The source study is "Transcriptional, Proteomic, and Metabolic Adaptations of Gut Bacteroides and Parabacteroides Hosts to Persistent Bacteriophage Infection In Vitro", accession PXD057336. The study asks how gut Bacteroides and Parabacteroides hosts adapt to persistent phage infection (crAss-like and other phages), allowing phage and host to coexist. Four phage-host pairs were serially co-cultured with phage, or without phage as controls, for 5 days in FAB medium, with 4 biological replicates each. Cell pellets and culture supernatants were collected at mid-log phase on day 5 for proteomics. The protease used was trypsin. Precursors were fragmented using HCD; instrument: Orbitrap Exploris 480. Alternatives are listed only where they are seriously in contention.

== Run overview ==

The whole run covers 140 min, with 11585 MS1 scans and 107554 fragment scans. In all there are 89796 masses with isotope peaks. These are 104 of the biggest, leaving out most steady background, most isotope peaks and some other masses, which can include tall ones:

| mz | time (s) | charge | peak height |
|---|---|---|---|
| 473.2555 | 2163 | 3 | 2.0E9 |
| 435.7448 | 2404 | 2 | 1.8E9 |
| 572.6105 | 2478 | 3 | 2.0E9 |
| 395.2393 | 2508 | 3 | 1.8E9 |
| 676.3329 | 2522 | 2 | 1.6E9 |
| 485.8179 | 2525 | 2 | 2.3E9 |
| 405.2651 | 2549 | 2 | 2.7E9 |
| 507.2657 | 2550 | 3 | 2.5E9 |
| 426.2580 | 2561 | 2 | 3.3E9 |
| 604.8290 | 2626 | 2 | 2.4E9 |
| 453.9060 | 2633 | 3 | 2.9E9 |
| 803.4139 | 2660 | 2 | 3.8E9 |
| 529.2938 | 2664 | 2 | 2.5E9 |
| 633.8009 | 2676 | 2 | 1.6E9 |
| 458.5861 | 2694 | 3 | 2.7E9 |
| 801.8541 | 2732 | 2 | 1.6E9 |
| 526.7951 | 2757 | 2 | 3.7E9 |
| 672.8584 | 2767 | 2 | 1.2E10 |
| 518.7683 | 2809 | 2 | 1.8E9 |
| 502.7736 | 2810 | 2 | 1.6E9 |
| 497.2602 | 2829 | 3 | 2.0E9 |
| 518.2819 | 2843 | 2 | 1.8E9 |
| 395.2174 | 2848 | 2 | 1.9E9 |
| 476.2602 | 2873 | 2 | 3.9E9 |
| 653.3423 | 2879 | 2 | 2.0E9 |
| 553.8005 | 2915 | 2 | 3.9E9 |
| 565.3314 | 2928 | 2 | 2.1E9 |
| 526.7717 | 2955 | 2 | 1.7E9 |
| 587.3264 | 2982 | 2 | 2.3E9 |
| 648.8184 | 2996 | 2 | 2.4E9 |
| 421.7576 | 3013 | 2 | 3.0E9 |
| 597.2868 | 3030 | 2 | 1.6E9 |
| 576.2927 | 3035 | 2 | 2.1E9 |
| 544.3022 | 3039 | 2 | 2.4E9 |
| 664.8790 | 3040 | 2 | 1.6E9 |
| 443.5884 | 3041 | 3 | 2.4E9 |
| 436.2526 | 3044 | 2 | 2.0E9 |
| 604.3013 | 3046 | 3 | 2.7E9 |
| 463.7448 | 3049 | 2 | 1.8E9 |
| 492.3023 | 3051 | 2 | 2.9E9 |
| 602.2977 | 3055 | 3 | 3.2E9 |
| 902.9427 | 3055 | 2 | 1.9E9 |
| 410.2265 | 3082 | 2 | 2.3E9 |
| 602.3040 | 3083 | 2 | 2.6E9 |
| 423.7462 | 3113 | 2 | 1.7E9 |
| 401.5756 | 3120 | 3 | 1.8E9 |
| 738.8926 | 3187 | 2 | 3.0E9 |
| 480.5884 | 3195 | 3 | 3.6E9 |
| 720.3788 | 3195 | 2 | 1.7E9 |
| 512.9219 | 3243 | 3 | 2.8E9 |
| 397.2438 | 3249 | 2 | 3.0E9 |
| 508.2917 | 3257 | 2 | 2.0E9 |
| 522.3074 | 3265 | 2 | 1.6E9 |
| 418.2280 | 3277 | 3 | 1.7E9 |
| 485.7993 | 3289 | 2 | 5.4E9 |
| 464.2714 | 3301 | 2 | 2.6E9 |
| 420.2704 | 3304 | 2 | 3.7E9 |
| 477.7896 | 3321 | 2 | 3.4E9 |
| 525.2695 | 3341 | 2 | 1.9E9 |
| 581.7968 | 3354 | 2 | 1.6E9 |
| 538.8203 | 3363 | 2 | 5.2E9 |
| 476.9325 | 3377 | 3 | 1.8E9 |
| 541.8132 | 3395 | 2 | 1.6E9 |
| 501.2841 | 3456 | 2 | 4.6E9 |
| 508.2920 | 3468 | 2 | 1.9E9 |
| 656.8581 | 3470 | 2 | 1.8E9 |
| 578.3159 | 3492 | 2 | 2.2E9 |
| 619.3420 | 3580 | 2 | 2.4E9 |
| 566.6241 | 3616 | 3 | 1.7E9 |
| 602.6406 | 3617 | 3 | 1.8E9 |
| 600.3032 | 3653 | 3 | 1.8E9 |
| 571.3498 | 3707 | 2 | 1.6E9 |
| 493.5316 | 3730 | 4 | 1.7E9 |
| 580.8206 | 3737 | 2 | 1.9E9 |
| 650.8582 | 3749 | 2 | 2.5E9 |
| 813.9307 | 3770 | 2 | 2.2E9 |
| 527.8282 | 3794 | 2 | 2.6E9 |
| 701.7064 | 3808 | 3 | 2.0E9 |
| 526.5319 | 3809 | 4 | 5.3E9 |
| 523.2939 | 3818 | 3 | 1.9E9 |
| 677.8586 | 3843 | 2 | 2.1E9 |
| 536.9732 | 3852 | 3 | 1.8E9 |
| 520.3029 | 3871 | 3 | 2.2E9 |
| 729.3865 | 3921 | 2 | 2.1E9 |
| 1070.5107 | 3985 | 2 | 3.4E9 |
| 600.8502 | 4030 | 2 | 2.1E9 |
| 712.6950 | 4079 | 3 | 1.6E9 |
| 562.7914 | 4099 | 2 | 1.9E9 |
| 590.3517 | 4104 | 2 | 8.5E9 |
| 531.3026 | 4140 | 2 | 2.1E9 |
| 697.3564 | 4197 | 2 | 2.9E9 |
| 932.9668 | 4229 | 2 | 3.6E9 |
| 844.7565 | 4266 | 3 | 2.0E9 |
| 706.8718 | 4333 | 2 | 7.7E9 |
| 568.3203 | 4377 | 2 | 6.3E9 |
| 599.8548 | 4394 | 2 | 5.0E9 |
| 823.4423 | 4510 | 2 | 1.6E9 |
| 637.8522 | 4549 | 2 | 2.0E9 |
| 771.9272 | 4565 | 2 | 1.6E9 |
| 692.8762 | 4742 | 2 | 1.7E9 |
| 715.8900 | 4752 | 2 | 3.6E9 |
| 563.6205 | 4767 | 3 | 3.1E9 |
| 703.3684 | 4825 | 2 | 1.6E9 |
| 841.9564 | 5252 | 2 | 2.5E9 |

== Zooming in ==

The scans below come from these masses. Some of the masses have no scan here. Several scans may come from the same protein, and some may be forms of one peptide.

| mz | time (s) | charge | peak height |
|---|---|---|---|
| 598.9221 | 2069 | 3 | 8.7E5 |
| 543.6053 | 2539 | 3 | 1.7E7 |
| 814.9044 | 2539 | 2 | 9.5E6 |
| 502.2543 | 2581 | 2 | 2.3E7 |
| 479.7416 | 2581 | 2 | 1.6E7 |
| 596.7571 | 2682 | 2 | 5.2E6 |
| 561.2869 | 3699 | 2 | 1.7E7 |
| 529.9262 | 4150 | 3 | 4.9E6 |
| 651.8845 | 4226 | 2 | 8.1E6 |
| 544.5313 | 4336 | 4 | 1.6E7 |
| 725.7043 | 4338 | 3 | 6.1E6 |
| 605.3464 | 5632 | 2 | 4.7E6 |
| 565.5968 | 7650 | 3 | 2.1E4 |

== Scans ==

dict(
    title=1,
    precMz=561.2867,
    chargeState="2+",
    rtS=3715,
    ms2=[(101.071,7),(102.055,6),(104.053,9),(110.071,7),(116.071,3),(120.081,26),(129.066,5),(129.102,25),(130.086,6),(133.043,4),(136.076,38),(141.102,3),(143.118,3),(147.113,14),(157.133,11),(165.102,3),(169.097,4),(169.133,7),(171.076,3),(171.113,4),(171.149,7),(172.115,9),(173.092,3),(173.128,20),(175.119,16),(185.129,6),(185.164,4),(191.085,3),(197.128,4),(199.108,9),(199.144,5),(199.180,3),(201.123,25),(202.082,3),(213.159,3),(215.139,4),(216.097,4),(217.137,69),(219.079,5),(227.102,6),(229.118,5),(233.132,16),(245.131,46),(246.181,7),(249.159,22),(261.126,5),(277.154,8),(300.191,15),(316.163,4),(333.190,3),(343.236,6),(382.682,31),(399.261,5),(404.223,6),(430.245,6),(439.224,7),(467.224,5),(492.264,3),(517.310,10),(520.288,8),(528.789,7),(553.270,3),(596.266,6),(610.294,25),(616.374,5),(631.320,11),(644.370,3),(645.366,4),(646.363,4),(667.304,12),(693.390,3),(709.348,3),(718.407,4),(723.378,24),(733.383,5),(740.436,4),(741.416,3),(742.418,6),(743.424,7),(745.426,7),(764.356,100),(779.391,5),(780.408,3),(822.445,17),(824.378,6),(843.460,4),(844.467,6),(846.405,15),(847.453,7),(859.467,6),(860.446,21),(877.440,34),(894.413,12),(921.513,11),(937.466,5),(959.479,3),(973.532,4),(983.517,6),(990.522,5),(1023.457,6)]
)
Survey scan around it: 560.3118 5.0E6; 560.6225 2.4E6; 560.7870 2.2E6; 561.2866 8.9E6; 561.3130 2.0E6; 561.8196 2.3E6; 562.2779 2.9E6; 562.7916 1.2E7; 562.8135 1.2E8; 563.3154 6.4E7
Proposed sequence: MILPAEYER
Confidence: 0.99
Source protein: beta-galactosidase (DWX27_02165, A0A3E4KPG3, Bacteroides intestinalis)
Annotated peaks: 102.055 is immonium E, 104.053 is immonium M, 136.076 is immonium Y, 175.119 is y1, 217.137 is a2, 245.131 is b2, 382.682 is y6^2, 439.224 is y7^2, 467.224 is y3, 596.266 is y4, 667.304 is y5, 764.356 is y6, 877.440 is y7, 990.522 is y8
Looks chimeric with: SIVVLGSGAYR, charge 2, m/z 561.32; its peaks: 201.123 is b2, 300.191 is b3, 399.261 is b4, 553.270 is y5, 610.294 is y6, 723.378 is y7, 822.445 is y8, 921.513 is y9

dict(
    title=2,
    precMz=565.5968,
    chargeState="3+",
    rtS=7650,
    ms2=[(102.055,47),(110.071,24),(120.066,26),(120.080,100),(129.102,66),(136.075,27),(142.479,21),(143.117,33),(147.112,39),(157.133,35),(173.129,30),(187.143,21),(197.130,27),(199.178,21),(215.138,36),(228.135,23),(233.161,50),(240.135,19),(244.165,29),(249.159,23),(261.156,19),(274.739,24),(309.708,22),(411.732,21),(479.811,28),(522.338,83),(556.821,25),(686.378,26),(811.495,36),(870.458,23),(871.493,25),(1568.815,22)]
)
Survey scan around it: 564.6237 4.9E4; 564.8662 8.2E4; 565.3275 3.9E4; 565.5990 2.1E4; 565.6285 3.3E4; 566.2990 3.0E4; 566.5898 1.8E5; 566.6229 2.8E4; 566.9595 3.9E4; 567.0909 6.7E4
Proposed sequence: none found

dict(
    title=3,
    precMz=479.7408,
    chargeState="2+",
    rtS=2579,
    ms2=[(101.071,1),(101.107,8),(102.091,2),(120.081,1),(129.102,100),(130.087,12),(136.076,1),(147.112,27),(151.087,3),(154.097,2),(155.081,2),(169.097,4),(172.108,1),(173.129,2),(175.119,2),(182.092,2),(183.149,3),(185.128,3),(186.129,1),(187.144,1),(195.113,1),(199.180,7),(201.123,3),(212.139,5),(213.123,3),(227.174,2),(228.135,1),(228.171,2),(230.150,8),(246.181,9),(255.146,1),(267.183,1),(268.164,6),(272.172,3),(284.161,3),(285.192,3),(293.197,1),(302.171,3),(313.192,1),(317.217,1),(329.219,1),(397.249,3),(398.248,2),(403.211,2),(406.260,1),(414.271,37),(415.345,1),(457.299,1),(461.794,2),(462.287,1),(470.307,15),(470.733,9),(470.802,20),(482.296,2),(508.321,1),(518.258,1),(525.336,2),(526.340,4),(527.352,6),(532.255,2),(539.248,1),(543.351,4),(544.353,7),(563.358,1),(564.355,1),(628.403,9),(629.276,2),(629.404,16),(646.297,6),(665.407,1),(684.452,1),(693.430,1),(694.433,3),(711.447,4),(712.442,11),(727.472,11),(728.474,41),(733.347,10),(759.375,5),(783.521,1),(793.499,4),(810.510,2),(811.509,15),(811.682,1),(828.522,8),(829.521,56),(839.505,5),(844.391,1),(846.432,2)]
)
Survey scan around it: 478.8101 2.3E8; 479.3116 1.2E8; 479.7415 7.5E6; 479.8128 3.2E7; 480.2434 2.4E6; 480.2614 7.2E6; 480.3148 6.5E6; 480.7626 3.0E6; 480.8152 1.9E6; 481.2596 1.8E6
Proposed sequence: QALNEMPR
Confidence: 0.90
Source protein: beta-galactosidase (DWX27_02165, A0A3E4KPG3, Bacteroides intestinalis)
Annotated peaks: 101.071 is a1, 172.108 is a2, 175.119 is y1, 182.092 is b2-18, 255.146 is y2-17, 272.172 is y2, 285.192 is a3, 403.211 is y3, 470.733 is p-18^2, 532.255 is y4, 539.248 is b5-17, 629.276 is y5-17, 646.297 is y5, 759.375 is y6
Looks chimeric with: KTVTIPAVK, charge 2, m/z 478.81; its peaks: 147.112 is y1, 230.150 is b2, 246.181 is y2, 317.217 is y3, 329.219 is b3, 414.271 is y4, 527.352 is y5, 543.351 is b5, 628.403 is y6, 727.472 is y7, 810.510 is b8, 828.522 is y8

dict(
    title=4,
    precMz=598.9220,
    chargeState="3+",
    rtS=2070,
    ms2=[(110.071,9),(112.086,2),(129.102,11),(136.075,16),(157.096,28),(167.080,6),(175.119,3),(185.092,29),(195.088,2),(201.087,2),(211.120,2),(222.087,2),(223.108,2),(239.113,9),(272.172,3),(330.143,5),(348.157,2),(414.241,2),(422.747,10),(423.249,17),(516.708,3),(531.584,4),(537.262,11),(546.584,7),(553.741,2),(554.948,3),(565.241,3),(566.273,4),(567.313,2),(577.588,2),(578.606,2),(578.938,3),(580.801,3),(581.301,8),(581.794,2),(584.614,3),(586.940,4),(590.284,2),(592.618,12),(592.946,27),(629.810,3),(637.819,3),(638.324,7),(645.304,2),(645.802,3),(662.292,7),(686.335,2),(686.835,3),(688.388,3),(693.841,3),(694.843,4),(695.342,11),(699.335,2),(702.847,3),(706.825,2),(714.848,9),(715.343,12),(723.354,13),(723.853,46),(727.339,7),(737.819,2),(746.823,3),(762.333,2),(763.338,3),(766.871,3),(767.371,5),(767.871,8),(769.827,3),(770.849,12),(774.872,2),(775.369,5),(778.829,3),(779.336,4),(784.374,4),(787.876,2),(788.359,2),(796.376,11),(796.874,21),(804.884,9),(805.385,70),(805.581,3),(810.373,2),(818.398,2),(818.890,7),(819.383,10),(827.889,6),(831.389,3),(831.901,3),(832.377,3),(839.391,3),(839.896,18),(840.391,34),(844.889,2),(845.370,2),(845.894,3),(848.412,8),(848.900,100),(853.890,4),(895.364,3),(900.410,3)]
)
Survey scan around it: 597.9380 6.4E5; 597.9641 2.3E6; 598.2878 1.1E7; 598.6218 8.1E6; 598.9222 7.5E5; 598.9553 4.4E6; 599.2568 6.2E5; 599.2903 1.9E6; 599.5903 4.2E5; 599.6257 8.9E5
Proposed sequence: THYNDTYHTPNM[+15.9949]ER
Confidence: 0.90
Source protein: Arylsulfatase (atsA_2, A0A6N2RNN6, Bacteroides intestinalis)
Annotated peaks: 110.071 is immonium H, 112.086 is immonium R-17, 136.075 is immonium Y, 175.119 is y1, 211.120 is a2, 239.113 is b2, 516.708 is b8^2, 565.241 is y4, 577.588 is p-64^3, 662.292 is y5, 746.823 is y12-64^2, 763.338 is y6, 769.827 is y12-18^2, 778.829 is y12^2, 779.336 is y12^2 isotope, 895.364 is b7, 900.410 is y7

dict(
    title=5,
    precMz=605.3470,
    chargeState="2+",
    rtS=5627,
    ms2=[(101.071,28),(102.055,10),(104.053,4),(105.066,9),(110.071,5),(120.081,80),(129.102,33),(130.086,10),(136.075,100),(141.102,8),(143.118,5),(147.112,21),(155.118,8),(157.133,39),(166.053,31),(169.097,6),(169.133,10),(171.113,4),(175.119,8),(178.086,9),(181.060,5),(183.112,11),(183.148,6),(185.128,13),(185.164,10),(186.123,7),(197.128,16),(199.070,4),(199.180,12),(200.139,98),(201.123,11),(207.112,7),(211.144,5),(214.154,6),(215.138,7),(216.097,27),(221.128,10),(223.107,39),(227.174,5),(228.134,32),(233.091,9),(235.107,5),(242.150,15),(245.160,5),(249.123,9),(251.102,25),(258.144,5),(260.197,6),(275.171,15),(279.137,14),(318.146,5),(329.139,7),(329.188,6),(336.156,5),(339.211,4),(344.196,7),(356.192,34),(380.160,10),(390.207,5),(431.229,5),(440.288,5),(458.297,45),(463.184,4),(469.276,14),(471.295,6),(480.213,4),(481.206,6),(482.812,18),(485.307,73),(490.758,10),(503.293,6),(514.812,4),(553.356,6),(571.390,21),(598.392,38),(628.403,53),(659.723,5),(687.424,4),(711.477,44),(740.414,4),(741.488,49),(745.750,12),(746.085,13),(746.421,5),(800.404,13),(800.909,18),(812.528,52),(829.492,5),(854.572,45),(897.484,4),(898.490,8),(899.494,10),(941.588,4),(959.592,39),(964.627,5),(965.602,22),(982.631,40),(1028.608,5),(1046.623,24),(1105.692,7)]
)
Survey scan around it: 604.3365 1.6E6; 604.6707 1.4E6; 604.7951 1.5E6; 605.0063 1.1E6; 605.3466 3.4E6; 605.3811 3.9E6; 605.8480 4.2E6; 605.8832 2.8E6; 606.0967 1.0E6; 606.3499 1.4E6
Proposed sequence: YSFTLLPLGAK
Confidence: 0.99
Source protein: beta-galactosidase (DWX27_02165, A0A3E4KPG3, Bacteroides intestinalis)
Annotated peaks: 120.081 is immonium F, 129.102 is y1-18, 130.086 is y1-17, 136.075 is immonium Y, 147.112 is y1, 200.139 is y2-18, 201.123 is y2-17, 223.107 is a2, 233.091 is b2-18, 242.150 is internal-LGA, 251.102 is b2, 258.144 is y3-17, 275.171 is y3, 318.146 is internal-SFT-18, 336.156 is internal-SFT, 380.160 is b3-18, 471.295 is y9-18^2, 481.206 is b4-18, 485.307 is y5, 514.812 is y10-18^2, 598.392 is y6, 711.477 is y7, 812.528 is y8, 941.588 is y9-18, 959.592 is y9, 1028.608 is y10-18, 1046.623 is y10
Looks chimeric with: NIQLIGLPTLK, charge 2, m/z 605.38; its peaks: 228.134 is b2, 260.197 is y2, 356.192 is b3, 458.297 is y4, 469.276 is b4, 628.403 is y6, 741.488 is y7, 854.572 is y8, 982.631 is y9

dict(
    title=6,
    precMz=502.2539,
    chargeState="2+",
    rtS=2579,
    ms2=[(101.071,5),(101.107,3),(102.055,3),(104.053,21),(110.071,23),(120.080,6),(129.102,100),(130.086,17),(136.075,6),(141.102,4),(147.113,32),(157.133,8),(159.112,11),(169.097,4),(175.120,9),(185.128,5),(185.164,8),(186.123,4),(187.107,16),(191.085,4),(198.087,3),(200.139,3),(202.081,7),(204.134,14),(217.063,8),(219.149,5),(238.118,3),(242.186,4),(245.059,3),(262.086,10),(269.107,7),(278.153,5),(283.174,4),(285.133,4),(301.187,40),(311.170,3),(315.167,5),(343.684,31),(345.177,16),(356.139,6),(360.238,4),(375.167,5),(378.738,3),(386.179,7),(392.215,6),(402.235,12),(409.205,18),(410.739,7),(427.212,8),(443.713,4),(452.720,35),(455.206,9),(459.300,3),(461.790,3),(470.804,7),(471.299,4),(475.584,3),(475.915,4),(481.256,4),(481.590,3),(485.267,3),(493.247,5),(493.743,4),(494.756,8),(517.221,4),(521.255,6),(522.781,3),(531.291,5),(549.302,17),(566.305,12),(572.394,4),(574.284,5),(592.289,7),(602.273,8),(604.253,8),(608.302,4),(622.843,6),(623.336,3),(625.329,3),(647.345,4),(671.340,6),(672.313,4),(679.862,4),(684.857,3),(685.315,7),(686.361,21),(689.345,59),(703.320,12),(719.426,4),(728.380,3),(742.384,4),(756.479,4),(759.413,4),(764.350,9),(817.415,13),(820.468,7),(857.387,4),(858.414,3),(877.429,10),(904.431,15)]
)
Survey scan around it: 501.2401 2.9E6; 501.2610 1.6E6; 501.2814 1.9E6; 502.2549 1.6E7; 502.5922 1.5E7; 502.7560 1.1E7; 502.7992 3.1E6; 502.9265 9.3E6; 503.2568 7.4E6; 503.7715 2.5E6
Proposed sequence: VSMHFTPGK
Confidence: 0.99
Source protein: beta-galactosidase (DWX27_02165, A0A3E4KPG3, Bacteroides intestinalis)
Annotated peaks: 101.107 is immonium K, 104.053 is immonium M, 110.071 is immonium H, 120.080 is immonium F, 129.102 is y1-18, 130.086 is y1-17, 147.113 is y1, 159.112 is a2, 169.097 is b2-18, 186.123 is y2-18, 187.107 is b2, 204.134 is y2, 269.107 is internal-MH, 283.174 is y3-18, 285.133 is internal-HF, 301.187 is y3, 343.684 is y6^2, 356.139 is internal-SMH, 386.179 is internal-HFT, 402.235 is y4, 409.205 is y7^2, 427.212 is a4, 443.713 is y8-18^2, 452.720 is y8^2, 455.206 is b4, 493.247 is p-18^2, 493.743 is p-17^2, 517.221 is internal-MHFT, 531.291 is y5-18, 549.302 is y5, 574.284 is a5, 602.273 is b5, 685.315 is b6-18, 686.361 is y6, 703.320 is b6, 904.431 is y8
Looks chimeric with: M[+15.9949]NLSNLKPAEGSTK, charge 3, m/z 502.59; its peaks: 262.086 is b2, 375.167 is b3, 392.215 is y4, 521.255 is y5, 592.289 is y6, 689.345 is y7

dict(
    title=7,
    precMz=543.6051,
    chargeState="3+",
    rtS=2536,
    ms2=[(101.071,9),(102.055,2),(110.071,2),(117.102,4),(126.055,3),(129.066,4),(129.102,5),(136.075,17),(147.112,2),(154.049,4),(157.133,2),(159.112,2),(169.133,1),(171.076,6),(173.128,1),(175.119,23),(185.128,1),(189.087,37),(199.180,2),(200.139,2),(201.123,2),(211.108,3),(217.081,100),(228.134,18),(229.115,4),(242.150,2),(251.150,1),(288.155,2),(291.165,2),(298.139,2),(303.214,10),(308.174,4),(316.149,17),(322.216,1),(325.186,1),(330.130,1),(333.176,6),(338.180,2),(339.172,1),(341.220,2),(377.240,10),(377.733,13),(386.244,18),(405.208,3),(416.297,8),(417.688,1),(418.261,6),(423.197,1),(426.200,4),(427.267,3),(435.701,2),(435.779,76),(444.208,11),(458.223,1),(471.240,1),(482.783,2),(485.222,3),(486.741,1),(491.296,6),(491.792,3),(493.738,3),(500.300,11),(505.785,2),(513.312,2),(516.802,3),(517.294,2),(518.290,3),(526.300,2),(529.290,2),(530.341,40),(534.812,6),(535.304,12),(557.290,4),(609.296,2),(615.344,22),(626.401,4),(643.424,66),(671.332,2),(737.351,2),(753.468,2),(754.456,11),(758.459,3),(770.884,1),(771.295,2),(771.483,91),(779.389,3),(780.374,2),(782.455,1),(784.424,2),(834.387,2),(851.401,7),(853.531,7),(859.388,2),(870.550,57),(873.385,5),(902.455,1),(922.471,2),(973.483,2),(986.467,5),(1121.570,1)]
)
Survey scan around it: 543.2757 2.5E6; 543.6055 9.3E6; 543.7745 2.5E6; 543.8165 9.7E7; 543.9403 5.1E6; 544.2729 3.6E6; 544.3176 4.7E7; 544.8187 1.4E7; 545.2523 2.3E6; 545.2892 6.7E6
Proposed sequence: AGELHTQNYPLNSGK
Confidence: 0.90
Source protein: Arylsulfatase (atsA_2, A0A6N2RNN6, Bacteroides intestinalis)
Annotated peaks: 101.071 is a2, 102.055 is immonium E, 110.071 is immonium H, 129.066 is b2, 129.102 is y1-18, 136.075 is immonium Y, 147.112 is y1, 291.165 is y3, 308.174 is y6^2, 405.208 is y4, 417.688 is b8-17^2, 426.200 is b8^2, 518.290 is y5, 609.296 is b6, 615.344 is y6, 737.351 is b7, 770.884 is y14-17^2, 779.389 is y14^2, 834.387 is b8-17, 851.401 is b8, 1121.570 is y10
Looks chimeric with: SEVQLNIKR, charge 2, m/z 543.81; its peaks: 175.119 is y1, 217.081 is b2, 303.214 is y2, 316.149 is b3, 416.297 is y3, 444.208 is b4, 530.341 is y4, 557.290 is b5, 643.424 is y5, 671.332 is b6, 771.483 is y6, 870.550 is y7

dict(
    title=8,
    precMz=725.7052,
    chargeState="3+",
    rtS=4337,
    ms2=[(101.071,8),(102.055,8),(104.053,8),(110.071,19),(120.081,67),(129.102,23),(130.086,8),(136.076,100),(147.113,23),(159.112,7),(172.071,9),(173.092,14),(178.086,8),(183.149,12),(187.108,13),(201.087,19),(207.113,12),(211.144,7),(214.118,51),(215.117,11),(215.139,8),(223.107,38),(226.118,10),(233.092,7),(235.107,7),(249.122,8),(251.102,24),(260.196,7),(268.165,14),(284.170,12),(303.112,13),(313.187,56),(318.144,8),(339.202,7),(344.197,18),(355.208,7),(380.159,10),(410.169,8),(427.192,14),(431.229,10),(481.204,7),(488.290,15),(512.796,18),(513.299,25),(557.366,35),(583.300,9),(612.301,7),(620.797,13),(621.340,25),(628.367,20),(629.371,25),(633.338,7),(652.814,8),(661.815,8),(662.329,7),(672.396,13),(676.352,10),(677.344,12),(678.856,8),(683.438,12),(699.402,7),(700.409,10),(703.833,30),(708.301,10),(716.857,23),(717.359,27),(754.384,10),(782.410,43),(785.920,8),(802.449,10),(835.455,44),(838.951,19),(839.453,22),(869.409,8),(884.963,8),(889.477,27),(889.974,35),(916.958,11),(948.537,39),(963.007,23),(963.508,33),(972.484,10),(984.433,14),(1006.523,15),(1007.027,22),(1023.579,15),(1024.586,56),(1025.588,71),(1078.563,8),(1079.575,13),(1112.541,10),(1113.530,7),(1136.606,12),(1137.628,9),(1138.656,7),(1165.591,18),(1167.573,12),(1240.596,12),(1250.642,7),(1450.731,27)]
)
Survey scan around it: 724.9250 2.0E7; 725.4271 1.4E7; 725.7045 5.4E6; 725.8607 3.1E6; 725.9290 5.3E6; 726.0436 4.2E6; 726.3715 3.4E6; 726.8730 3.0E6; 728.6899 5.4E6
Relative to scan 5, the neutral mass is about 965.41 Da heavier. Recurring here: that scan's b2 and y1. Moved by the same mass: that scan's y3 to 1240.596 (y12 here), y5 to 1450.731 (y14 here).
Proposed sequence: YSFTLLPLGAKDDAAEQAHK
Confidence: 0.99
Source protein: beta-galactosidase (DWX27_02165, A0A3E4KPG3, Bacteroides intestinalis)
Annotated peaks: 101.071 is immonium Q, 102.055 is immonium E, 110.071 is immonium H, 120.081 is immonium F, 129.102 is y1-18, 130.086 is y1-17, 136.076 is immonium Y, 147.113 is y1, 223.107 is a2, 233.092 is b2-18, 251.102 is b2, 268.165 is internal-PLG, 284.170 is y2, 339.202 is internal-PLGA, 355.208 is y3, 380.159 is b3-18, 481.204 is b4-18, 612.301 is b5, 620.797 is y12^2, 677.344 is y13^2, 716.857 is y14-18^2, 717.359 is y14-17^2, 754.384 is y7, 782.410 is b15^2, 838.951 is y16^2, 839.453 is y16^2 isotope, 869.409 is y8, 889.477 is y17^2, 889.974 is y17^2 isotope, 963.007 is y18^2, 963.508 is y18^2 isotope, 984.433 is y9, 1006.523 is y19^2, 1007.027 is y19^2 isotope, 1112.541 is y10, 1240.596 is y12, 1450.731 is y14
Looks chimeric with: AENGMIYDPVTIK, charge 2, m/z 725.86; its peaks: 201.087 is b2, 260.196 is y2, 557.366 is y5, 672.396 is y6, 835.455 is y7, 948.537 is y8, 1079.575 is y9, 1136.606 is y10, 1250.642 is y11

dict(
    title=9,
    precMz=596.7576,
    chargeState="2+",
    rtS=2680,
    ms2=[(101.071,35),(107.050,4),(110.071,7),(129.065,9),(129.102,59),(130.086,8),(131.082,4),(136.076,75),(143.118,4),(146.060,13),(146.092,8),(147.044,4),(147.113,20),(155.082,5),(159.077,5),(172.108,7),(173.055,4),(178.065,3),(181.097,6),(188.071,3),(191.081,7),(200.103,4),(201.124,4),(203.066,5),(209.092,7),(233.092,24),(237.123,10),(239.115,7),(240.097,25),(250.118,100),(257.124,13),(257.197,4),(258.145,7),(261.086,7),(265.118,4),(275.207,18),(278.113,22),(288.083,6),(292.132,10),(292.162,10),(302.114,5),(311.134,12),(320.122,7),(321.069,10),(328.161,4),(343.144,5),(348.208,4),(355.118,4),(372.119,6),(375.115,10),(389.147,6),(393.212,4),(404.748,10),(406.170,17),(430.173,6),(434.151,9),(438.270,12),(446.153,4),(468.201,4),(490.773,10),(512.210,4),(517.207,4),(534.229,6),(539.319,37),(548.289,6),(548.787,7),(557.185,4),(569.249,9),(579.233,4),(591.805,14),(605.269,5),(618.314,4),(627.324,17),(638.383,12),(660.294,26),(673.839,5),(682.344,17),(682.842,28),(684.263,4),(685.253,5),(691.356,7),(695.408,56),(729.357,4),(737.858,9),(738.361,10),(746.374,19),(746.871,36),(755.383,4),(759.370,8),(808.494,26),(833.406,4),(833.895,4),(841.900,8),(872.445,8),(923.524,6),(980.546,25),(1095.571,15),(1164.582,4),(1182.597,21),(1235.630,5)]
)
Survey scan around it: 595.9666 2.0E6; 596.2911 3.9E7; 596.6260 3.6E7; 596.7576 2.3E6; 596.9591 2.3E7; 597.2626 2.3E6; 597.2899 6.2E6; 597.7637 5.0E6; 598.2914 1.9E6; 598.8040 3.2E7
Proposed sequence: C[+57.0215]C[+57.0215]IVPGDESR
Confidence: 0.90
Source protein: Endonuclease/exonuclease/phosphatase family protein (DWZ95_07955, A0A415NBE9, Bacteroides intestinalis)
Annotated peaks: 321.069 is b2, 434.151 is b3, 660.294 is y6, 759.370 is y7, 872.445 is y8
Looks chimeric with: NYQQASDGDLGVTYKK, charge 3, m/z 596.29; its peaks: 147.113 is y1, 275.207 is y2, 278.113 is b2, 406.170 is b3, 438.270 is y3, 534.229 is b4, 539.319 is y4, 605.269 is b5, 638.383 is y5, 695.408 is y6, 808.494 is y7, 923.524 is y8, 980.546 is y9, 1095.571 is y10, 1182.597 is y11

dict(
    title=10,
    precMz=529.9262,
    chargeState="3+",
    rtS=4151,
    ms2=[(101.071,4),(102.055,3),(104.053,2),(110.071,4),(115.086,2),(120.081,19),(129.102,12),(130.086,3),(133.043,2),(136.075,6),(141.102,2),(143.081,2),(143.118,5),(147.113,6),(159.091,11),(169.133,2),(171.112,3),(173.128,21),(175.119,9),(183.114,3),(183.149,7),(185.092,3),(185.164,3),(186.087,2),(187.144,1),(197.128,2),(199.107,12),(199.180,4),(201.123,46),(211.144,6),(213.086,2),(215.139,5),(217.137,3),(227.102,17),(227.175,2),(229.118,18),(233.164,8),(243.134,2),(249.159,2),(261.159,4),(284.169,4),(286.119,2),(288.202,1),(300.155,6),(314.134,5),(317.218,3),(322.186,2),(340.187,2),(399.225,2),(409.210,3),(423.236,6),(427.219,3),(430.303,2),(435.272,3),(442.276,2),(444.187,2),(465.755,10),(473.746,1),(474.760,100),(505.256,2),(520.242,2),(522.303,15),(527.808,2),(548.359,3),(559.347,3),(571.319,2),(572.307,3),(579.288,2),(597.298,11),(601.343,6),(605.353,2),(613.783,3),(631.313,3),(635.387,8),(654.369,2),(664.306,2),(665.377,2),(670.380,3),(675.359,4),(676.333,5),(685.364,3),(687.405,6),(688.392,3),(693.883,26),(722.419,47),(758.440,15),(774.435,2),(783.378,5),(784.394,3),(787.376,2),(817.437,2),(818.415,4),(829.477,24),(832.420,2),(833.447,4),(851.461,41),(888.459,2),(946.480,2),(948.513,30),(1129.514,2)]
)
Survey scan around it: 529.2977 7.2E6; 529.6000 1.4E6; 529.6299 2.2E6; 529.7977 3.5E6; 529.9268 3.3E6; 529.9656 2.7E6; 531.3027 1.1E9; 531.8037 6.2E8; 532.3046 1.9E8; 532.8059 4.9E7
Proposed sequence: FLTPSC[+57.0215]VWPTDHK
Confidence: 0.90
Source protein: Endonuclease/exonuclease/phosphatase family protein (DWZ95_07955, A0A415NBE9, Bacteroides intestinalis)
Annotated peaks: 110.071 is immonium H, 120.081 is immonium F, 129.102 is y1-18, 130.086 is y1-17, 133.043 is immonium C(cam), 147.113 is y1, 159.091 is immonium W, 233.164 is a2, 261.159 is b2, 284.169 is y2, 579.288 is y5-18, 597.298 is y5, 613.783 is y10^2, 664.306 is y11^2, 783.378 is y6, 787.376 is b7-18, 1129.514 is y9

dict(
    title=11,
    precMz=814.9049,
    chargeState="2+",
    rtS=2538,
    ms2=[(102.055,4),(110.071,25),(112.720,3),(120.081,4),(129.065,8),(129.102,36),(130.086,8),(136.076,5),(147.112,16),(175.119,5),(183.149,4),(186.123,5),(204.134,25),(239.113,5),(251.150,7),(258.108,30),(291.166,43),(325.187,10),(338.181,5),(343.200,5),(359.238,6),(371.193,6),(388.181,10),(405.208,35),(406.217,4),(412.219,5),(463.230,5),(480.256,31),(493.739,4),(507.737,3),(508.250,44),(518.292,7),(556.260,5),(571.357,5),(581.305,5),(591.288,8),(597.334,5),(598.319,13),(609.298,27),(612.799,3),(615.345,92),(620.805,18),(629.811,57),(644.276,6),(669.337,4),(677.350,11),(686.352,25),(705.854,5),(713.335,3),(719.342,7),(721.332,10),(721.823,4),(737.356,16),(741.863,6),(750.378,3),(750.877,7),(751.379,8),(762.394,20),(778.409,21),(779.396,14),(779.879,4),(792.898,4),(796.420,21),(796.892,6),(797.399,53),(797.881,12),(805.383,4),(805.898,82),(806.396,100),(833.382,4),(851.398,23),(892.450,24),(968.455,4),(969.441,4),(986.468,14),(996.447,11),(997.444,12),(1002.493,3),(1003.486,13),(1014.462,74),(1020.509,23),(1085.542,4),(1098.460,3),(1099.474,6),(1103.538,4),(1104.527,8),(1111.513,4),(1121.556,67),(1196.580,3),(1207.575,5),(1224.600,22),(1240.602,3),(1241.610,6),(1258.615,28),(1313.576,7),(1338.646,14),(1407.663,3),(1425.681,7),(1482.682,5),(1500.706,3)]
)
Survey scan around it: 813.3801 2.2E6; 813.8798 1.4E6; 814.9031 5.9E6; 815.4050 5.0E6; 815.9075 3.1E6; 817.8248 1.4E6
Same neutral mass as scan 7, in a different charge state and at about the same time. Shared peaks include that scan's b7, b8, y1, y3, y4, y5, y6 and y10.
Proposed sequence: AGELHTQNYPLNSGK
Confidence: 0.99
Source protein: Arylsulfatase (atsA_2, A0A6N2RNN6, Bacteroides intestinalis)
Annotated peaks: 102.055 is immonium E, 110.071 is immonium H, 129.065 is b2, 129.102 is y1-18, 130.086 is y1-17, 136.076 is immonium Y, 147.112 is y1, 186.123 is y2-18, 204.134 is y2, 239.113 is internal-HT, 251.150 is internal-LH, 258.108 is b3, 291.166 is y3, 325.187 is internal-PLN, 371.193 is b4, 388.181 is y4-17, 405.208 is y4, 412.219 is internal-PLNS, 480.256 is a5, 507.737 is b9^2, 508.250 is b5, 518.292 is y5, 556.260 is b10^2, 581.305 is a6, 591.288 is b6-18, 597.334 is y6-18, 598.319 is y6-17, 609.298 is b6, 612.799 is b11^2, 615.345 is y6, 620.805 is y11-18^2, 629.811 is y11^2, 677.350 is y12-18^2, 686.352 is y12^2, 713.335 is b13^2, 719.342 is b7-18, 737.356 is b7, 750.877 is y13^2, 751.379 is y13^2 isotope, 778.409 is y7, 805.898 is p-18^2, 806.396 is p-17^2, 833.382 is b8-18, 851.398 is b8, 892.450 is y8, 986.468 is a9, 996.447 is b9-18, 997.444 is b9-17, 1002.493 is y9-18, 1003.486 is y9-17, 1014.462 is b9, 1020.509 is y9, 1103.538 is y10-18, 1104.527 is y10-17, 1111.513 is b10, 1121.556 is y10, 1207.575 is b11-17, 1224.600 is b11, 1240.602 is y11-18, 1258.615 is y11, 1338.646 is b12, 1407.663 is b13-18, 1425.681 is b13, 1482.682 is b14

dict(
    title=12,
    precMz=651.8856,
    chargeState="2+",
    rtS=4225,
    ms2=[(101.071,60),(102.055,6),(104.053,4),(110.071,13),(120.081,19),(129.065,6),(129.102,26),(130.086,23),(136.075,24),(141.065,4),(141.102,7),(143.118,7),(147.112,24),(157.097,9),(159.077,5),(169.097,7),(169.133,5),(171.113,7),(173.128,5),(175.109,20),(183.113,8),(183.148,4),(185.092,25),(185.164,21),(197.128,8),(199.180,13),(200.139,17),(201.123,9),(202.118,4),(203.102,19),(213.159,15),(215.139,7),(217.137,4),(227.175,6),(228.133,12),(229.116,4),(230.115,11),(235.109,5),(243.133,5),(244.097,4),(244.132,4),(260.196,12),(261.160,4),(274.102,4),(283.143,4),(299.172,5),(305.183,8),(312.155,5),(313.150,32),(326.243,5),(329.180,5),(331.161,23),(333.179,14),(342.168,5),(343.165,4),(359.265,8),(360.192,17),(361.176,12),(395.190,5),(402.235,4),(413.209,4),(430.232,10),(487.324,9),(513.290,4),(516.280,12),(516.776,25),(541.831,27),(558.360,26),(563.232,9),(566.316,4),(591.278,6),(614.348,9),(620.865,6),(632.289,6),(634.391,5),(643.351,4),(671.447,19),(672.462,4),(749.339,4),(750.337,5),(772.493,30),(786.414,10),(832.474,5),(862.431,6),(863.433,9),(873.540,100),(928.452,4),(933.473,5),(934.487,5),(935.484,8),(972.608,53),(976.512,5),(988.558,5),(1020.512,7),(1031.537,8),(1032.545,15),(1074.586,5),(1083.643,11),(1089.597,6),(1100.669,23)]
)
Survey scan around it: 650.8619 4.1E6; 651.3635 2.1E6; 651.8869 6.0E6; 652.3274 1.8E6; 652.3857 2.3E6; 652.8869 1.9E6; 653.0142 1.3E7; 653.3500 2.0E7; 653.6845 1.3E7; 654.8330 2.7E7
Proposed sequence: TTQVTTLAQVLK
Confidence: 0.99
Source protein: Arylsulfatase (atsA_2, A0A6N2RNN6, Bacteroides intestinalis)
Annotated peaks: 101.071 is immonium Q, 129.102 is y1-18, 130.086 is y1-17, 147.112 is y1, 173.128 is internal-VT-28, 175.109 is a2, 183.113 is internal-VT-18, 185.092 is b2-18, 185.164 is internal-VL-28, 197.128 is internal-TL-18, 200.139 is internal-QV-28, 201.123 is internal-VT, 202.118 is internal-TQ-28, 203.102 is b2, 213.159 is internal-VL, 215.139 is internal-TL, 228.133 is internal-QV, 230.115 is internal-TQ, 260.196 is y2, 299.172 is internal-AQV, 313.150 is b3-18, 329.180 is internal-TQV, 331.161 is b3, 359.265 is y3, 402.235 is a4, 430.232 is b4, 487.324 is y4, 541.831 is y10-18^2, 558.360 is y5, 671.447 is y6, 772.493 is y7, 873.540 is y8, 972.608 is y9, 1083.643 is y10-17, 1100.669 is y10

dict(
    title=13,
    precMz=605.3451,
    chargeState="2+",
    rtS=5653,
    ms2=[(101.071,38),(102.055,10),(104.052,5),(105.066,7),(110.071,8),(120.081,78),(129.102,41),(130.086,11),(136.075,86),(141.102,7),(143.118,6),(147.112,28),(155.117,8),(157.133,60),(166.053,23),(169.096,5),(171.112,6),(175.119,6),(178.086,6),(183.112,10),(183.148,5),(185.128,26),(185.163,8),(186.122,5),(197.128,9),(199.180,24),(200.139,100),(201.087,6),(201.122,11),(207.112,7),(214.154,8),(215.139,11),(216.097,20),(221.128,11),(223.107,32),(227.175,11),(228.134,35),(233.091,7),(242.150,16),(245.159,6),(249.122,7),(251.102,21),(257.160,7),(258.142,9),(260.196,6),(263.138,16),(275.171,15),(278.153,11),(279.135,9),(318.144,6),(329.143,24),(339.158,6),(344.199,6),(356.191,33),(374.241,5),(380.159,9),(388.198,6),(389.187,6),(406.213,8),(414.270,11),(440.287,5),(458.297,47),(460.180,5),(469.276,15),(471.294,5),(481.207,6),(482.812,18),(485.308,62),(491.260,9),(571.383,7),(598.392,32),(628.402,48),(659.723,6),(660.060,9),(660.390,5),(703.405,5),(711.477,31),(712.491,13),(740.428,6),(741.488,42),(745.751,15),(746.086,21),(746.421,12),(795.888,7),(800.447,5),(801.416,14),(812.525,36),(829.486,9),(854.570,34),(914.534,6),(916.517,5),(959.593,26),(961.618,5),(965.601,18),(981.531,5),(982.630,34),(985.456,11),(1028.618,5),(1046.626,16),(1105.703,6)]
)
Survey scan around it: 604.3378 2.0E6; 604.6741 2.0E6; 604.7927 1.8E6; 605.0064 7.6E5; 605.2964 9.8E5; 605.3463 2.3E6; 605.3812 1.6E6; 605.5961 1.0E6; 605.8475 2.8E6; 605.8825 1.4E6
The same precursor as scan 5 and at about the same time. The peaks in common include that scan's y1, y3, y5, y6, y7, y8, y9 and y10.
Proposed sequence: YSFTLLPLGAK
Confidence: 0.99
Source protein: beta-galactosidase (DWX27_02165, A0A3E4KPG3, Bacteroides intestinalis)
Annotated peaks: 120.081 is immonium F, 129.102 is y1-18, 130.086 is y1-17, 136.075 is immonium Y, 147.112 is y1, 200.139 is y2-18, 201.122 is y2-17, 223.107 is a2, 233.091 is b2-18, 242.150 is internal-LGA, 251.102 is b2, 257.160 is y3-18, 258.142 is y3-17, 275.171 is y3, 380.159 is b3-18, 471.294 is y9-18^2, 481.207 is b4-18, 485.308 is y5, 598.392 is y6, 711.477 is y7, 812.525 is y8, 959.593 is y9, 1028.618 is y10-18, 1046.626 is y10
Looks chimeric with: NIQLIGLPTLK, charge 2, m/z 605.38; its peaks: 228.134 is b2, 260.196 is y2, 356.191 is b3, 458.297 is y4, 469.276 is b4, 571.383 is y5, 628.402 is y6, 741.488 is y7, 854.570 is y8, 982.630 is y9

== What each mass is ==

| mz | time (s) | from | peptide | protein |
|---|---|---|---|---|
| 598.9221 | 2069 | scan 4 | THYNDTYHTPNM[+15.9949]ER | Arylsulfatase (A0A6N2RNN6) |
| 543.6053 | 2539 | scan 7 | AGELHTQNYPLNSGK | Arylsulfatase (A0A6N2RNN6) |
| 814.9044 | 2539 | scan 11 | AGELHTQNYPLNSGK | Arylsulfatase (A0A6N2RNN6) |
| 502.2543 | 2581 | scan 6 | VSMHFTPGK | beta-galactosidase (A0A3E4KPG3) |
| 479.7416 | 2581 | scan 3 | QALNEMPR | beta-galactosidase (A0A3E4KPG3) |
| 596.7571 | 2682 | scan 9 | C[+57.0215]C[+57.0215]IVPGDESR | Endonuclease/exonuclease/phosphatase family protein (A0A415NBE9) |
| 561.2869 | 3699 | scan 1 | MILPAEYER | beta-galactosidase (A0A3E4KPG3) |
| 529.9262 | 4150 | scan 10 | FLTPSC[+57.0215]VWPTDHK | Endonuclease/exonuclease/phosphatase family protein (A0A415NBE9) |
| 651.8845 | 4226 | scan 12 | TTQVTTLAQVLK | Arylsulfatase (A0A6N2RNN6) |
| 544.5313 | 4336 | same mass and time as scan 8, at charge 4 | YSFTLLPLGAKDDAAEQAHK | beta-galactosidase (A0A3E4KPG3) |
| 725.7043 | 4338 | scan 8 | YSFTLLPLGAKDDAAEQAHK | beta-galactosidase (A0A3E4KPG3) |
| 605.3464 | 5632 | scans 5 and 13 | YSFTLLPLGAK | beta-galactosidase (A0A3E4KPG3) |
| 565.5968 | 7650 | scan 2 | unlabelled | - |

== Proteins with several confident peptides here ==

- Scans 1, 3, 5, 6, 8 and 13: 5 peptides of beta-galactosidase (DWX27_02165, A0A3E4KPG3, Bacteroides intestinalis). These scans cover residues 864-880, 885-893 and 1028-1047 of its 1050 residues.
- Scans 4, 7, 11 and 12: 3 peptides of Arylsulfatase (atsA_2, A0A6N2RNN6, Bacteroides intestinalis). These scans cover residues 61-74, 146-157 and 334-348 of its 518 residues.
- Scans 9 and 10: 2 peptides of Endonuclease/exonuclease/phosphatase family protein (DWZ95_07955, A0A415NBE9, Bacteroides intestinalis). These scans cover residues 109-118 and 328-340 of its 356 residues.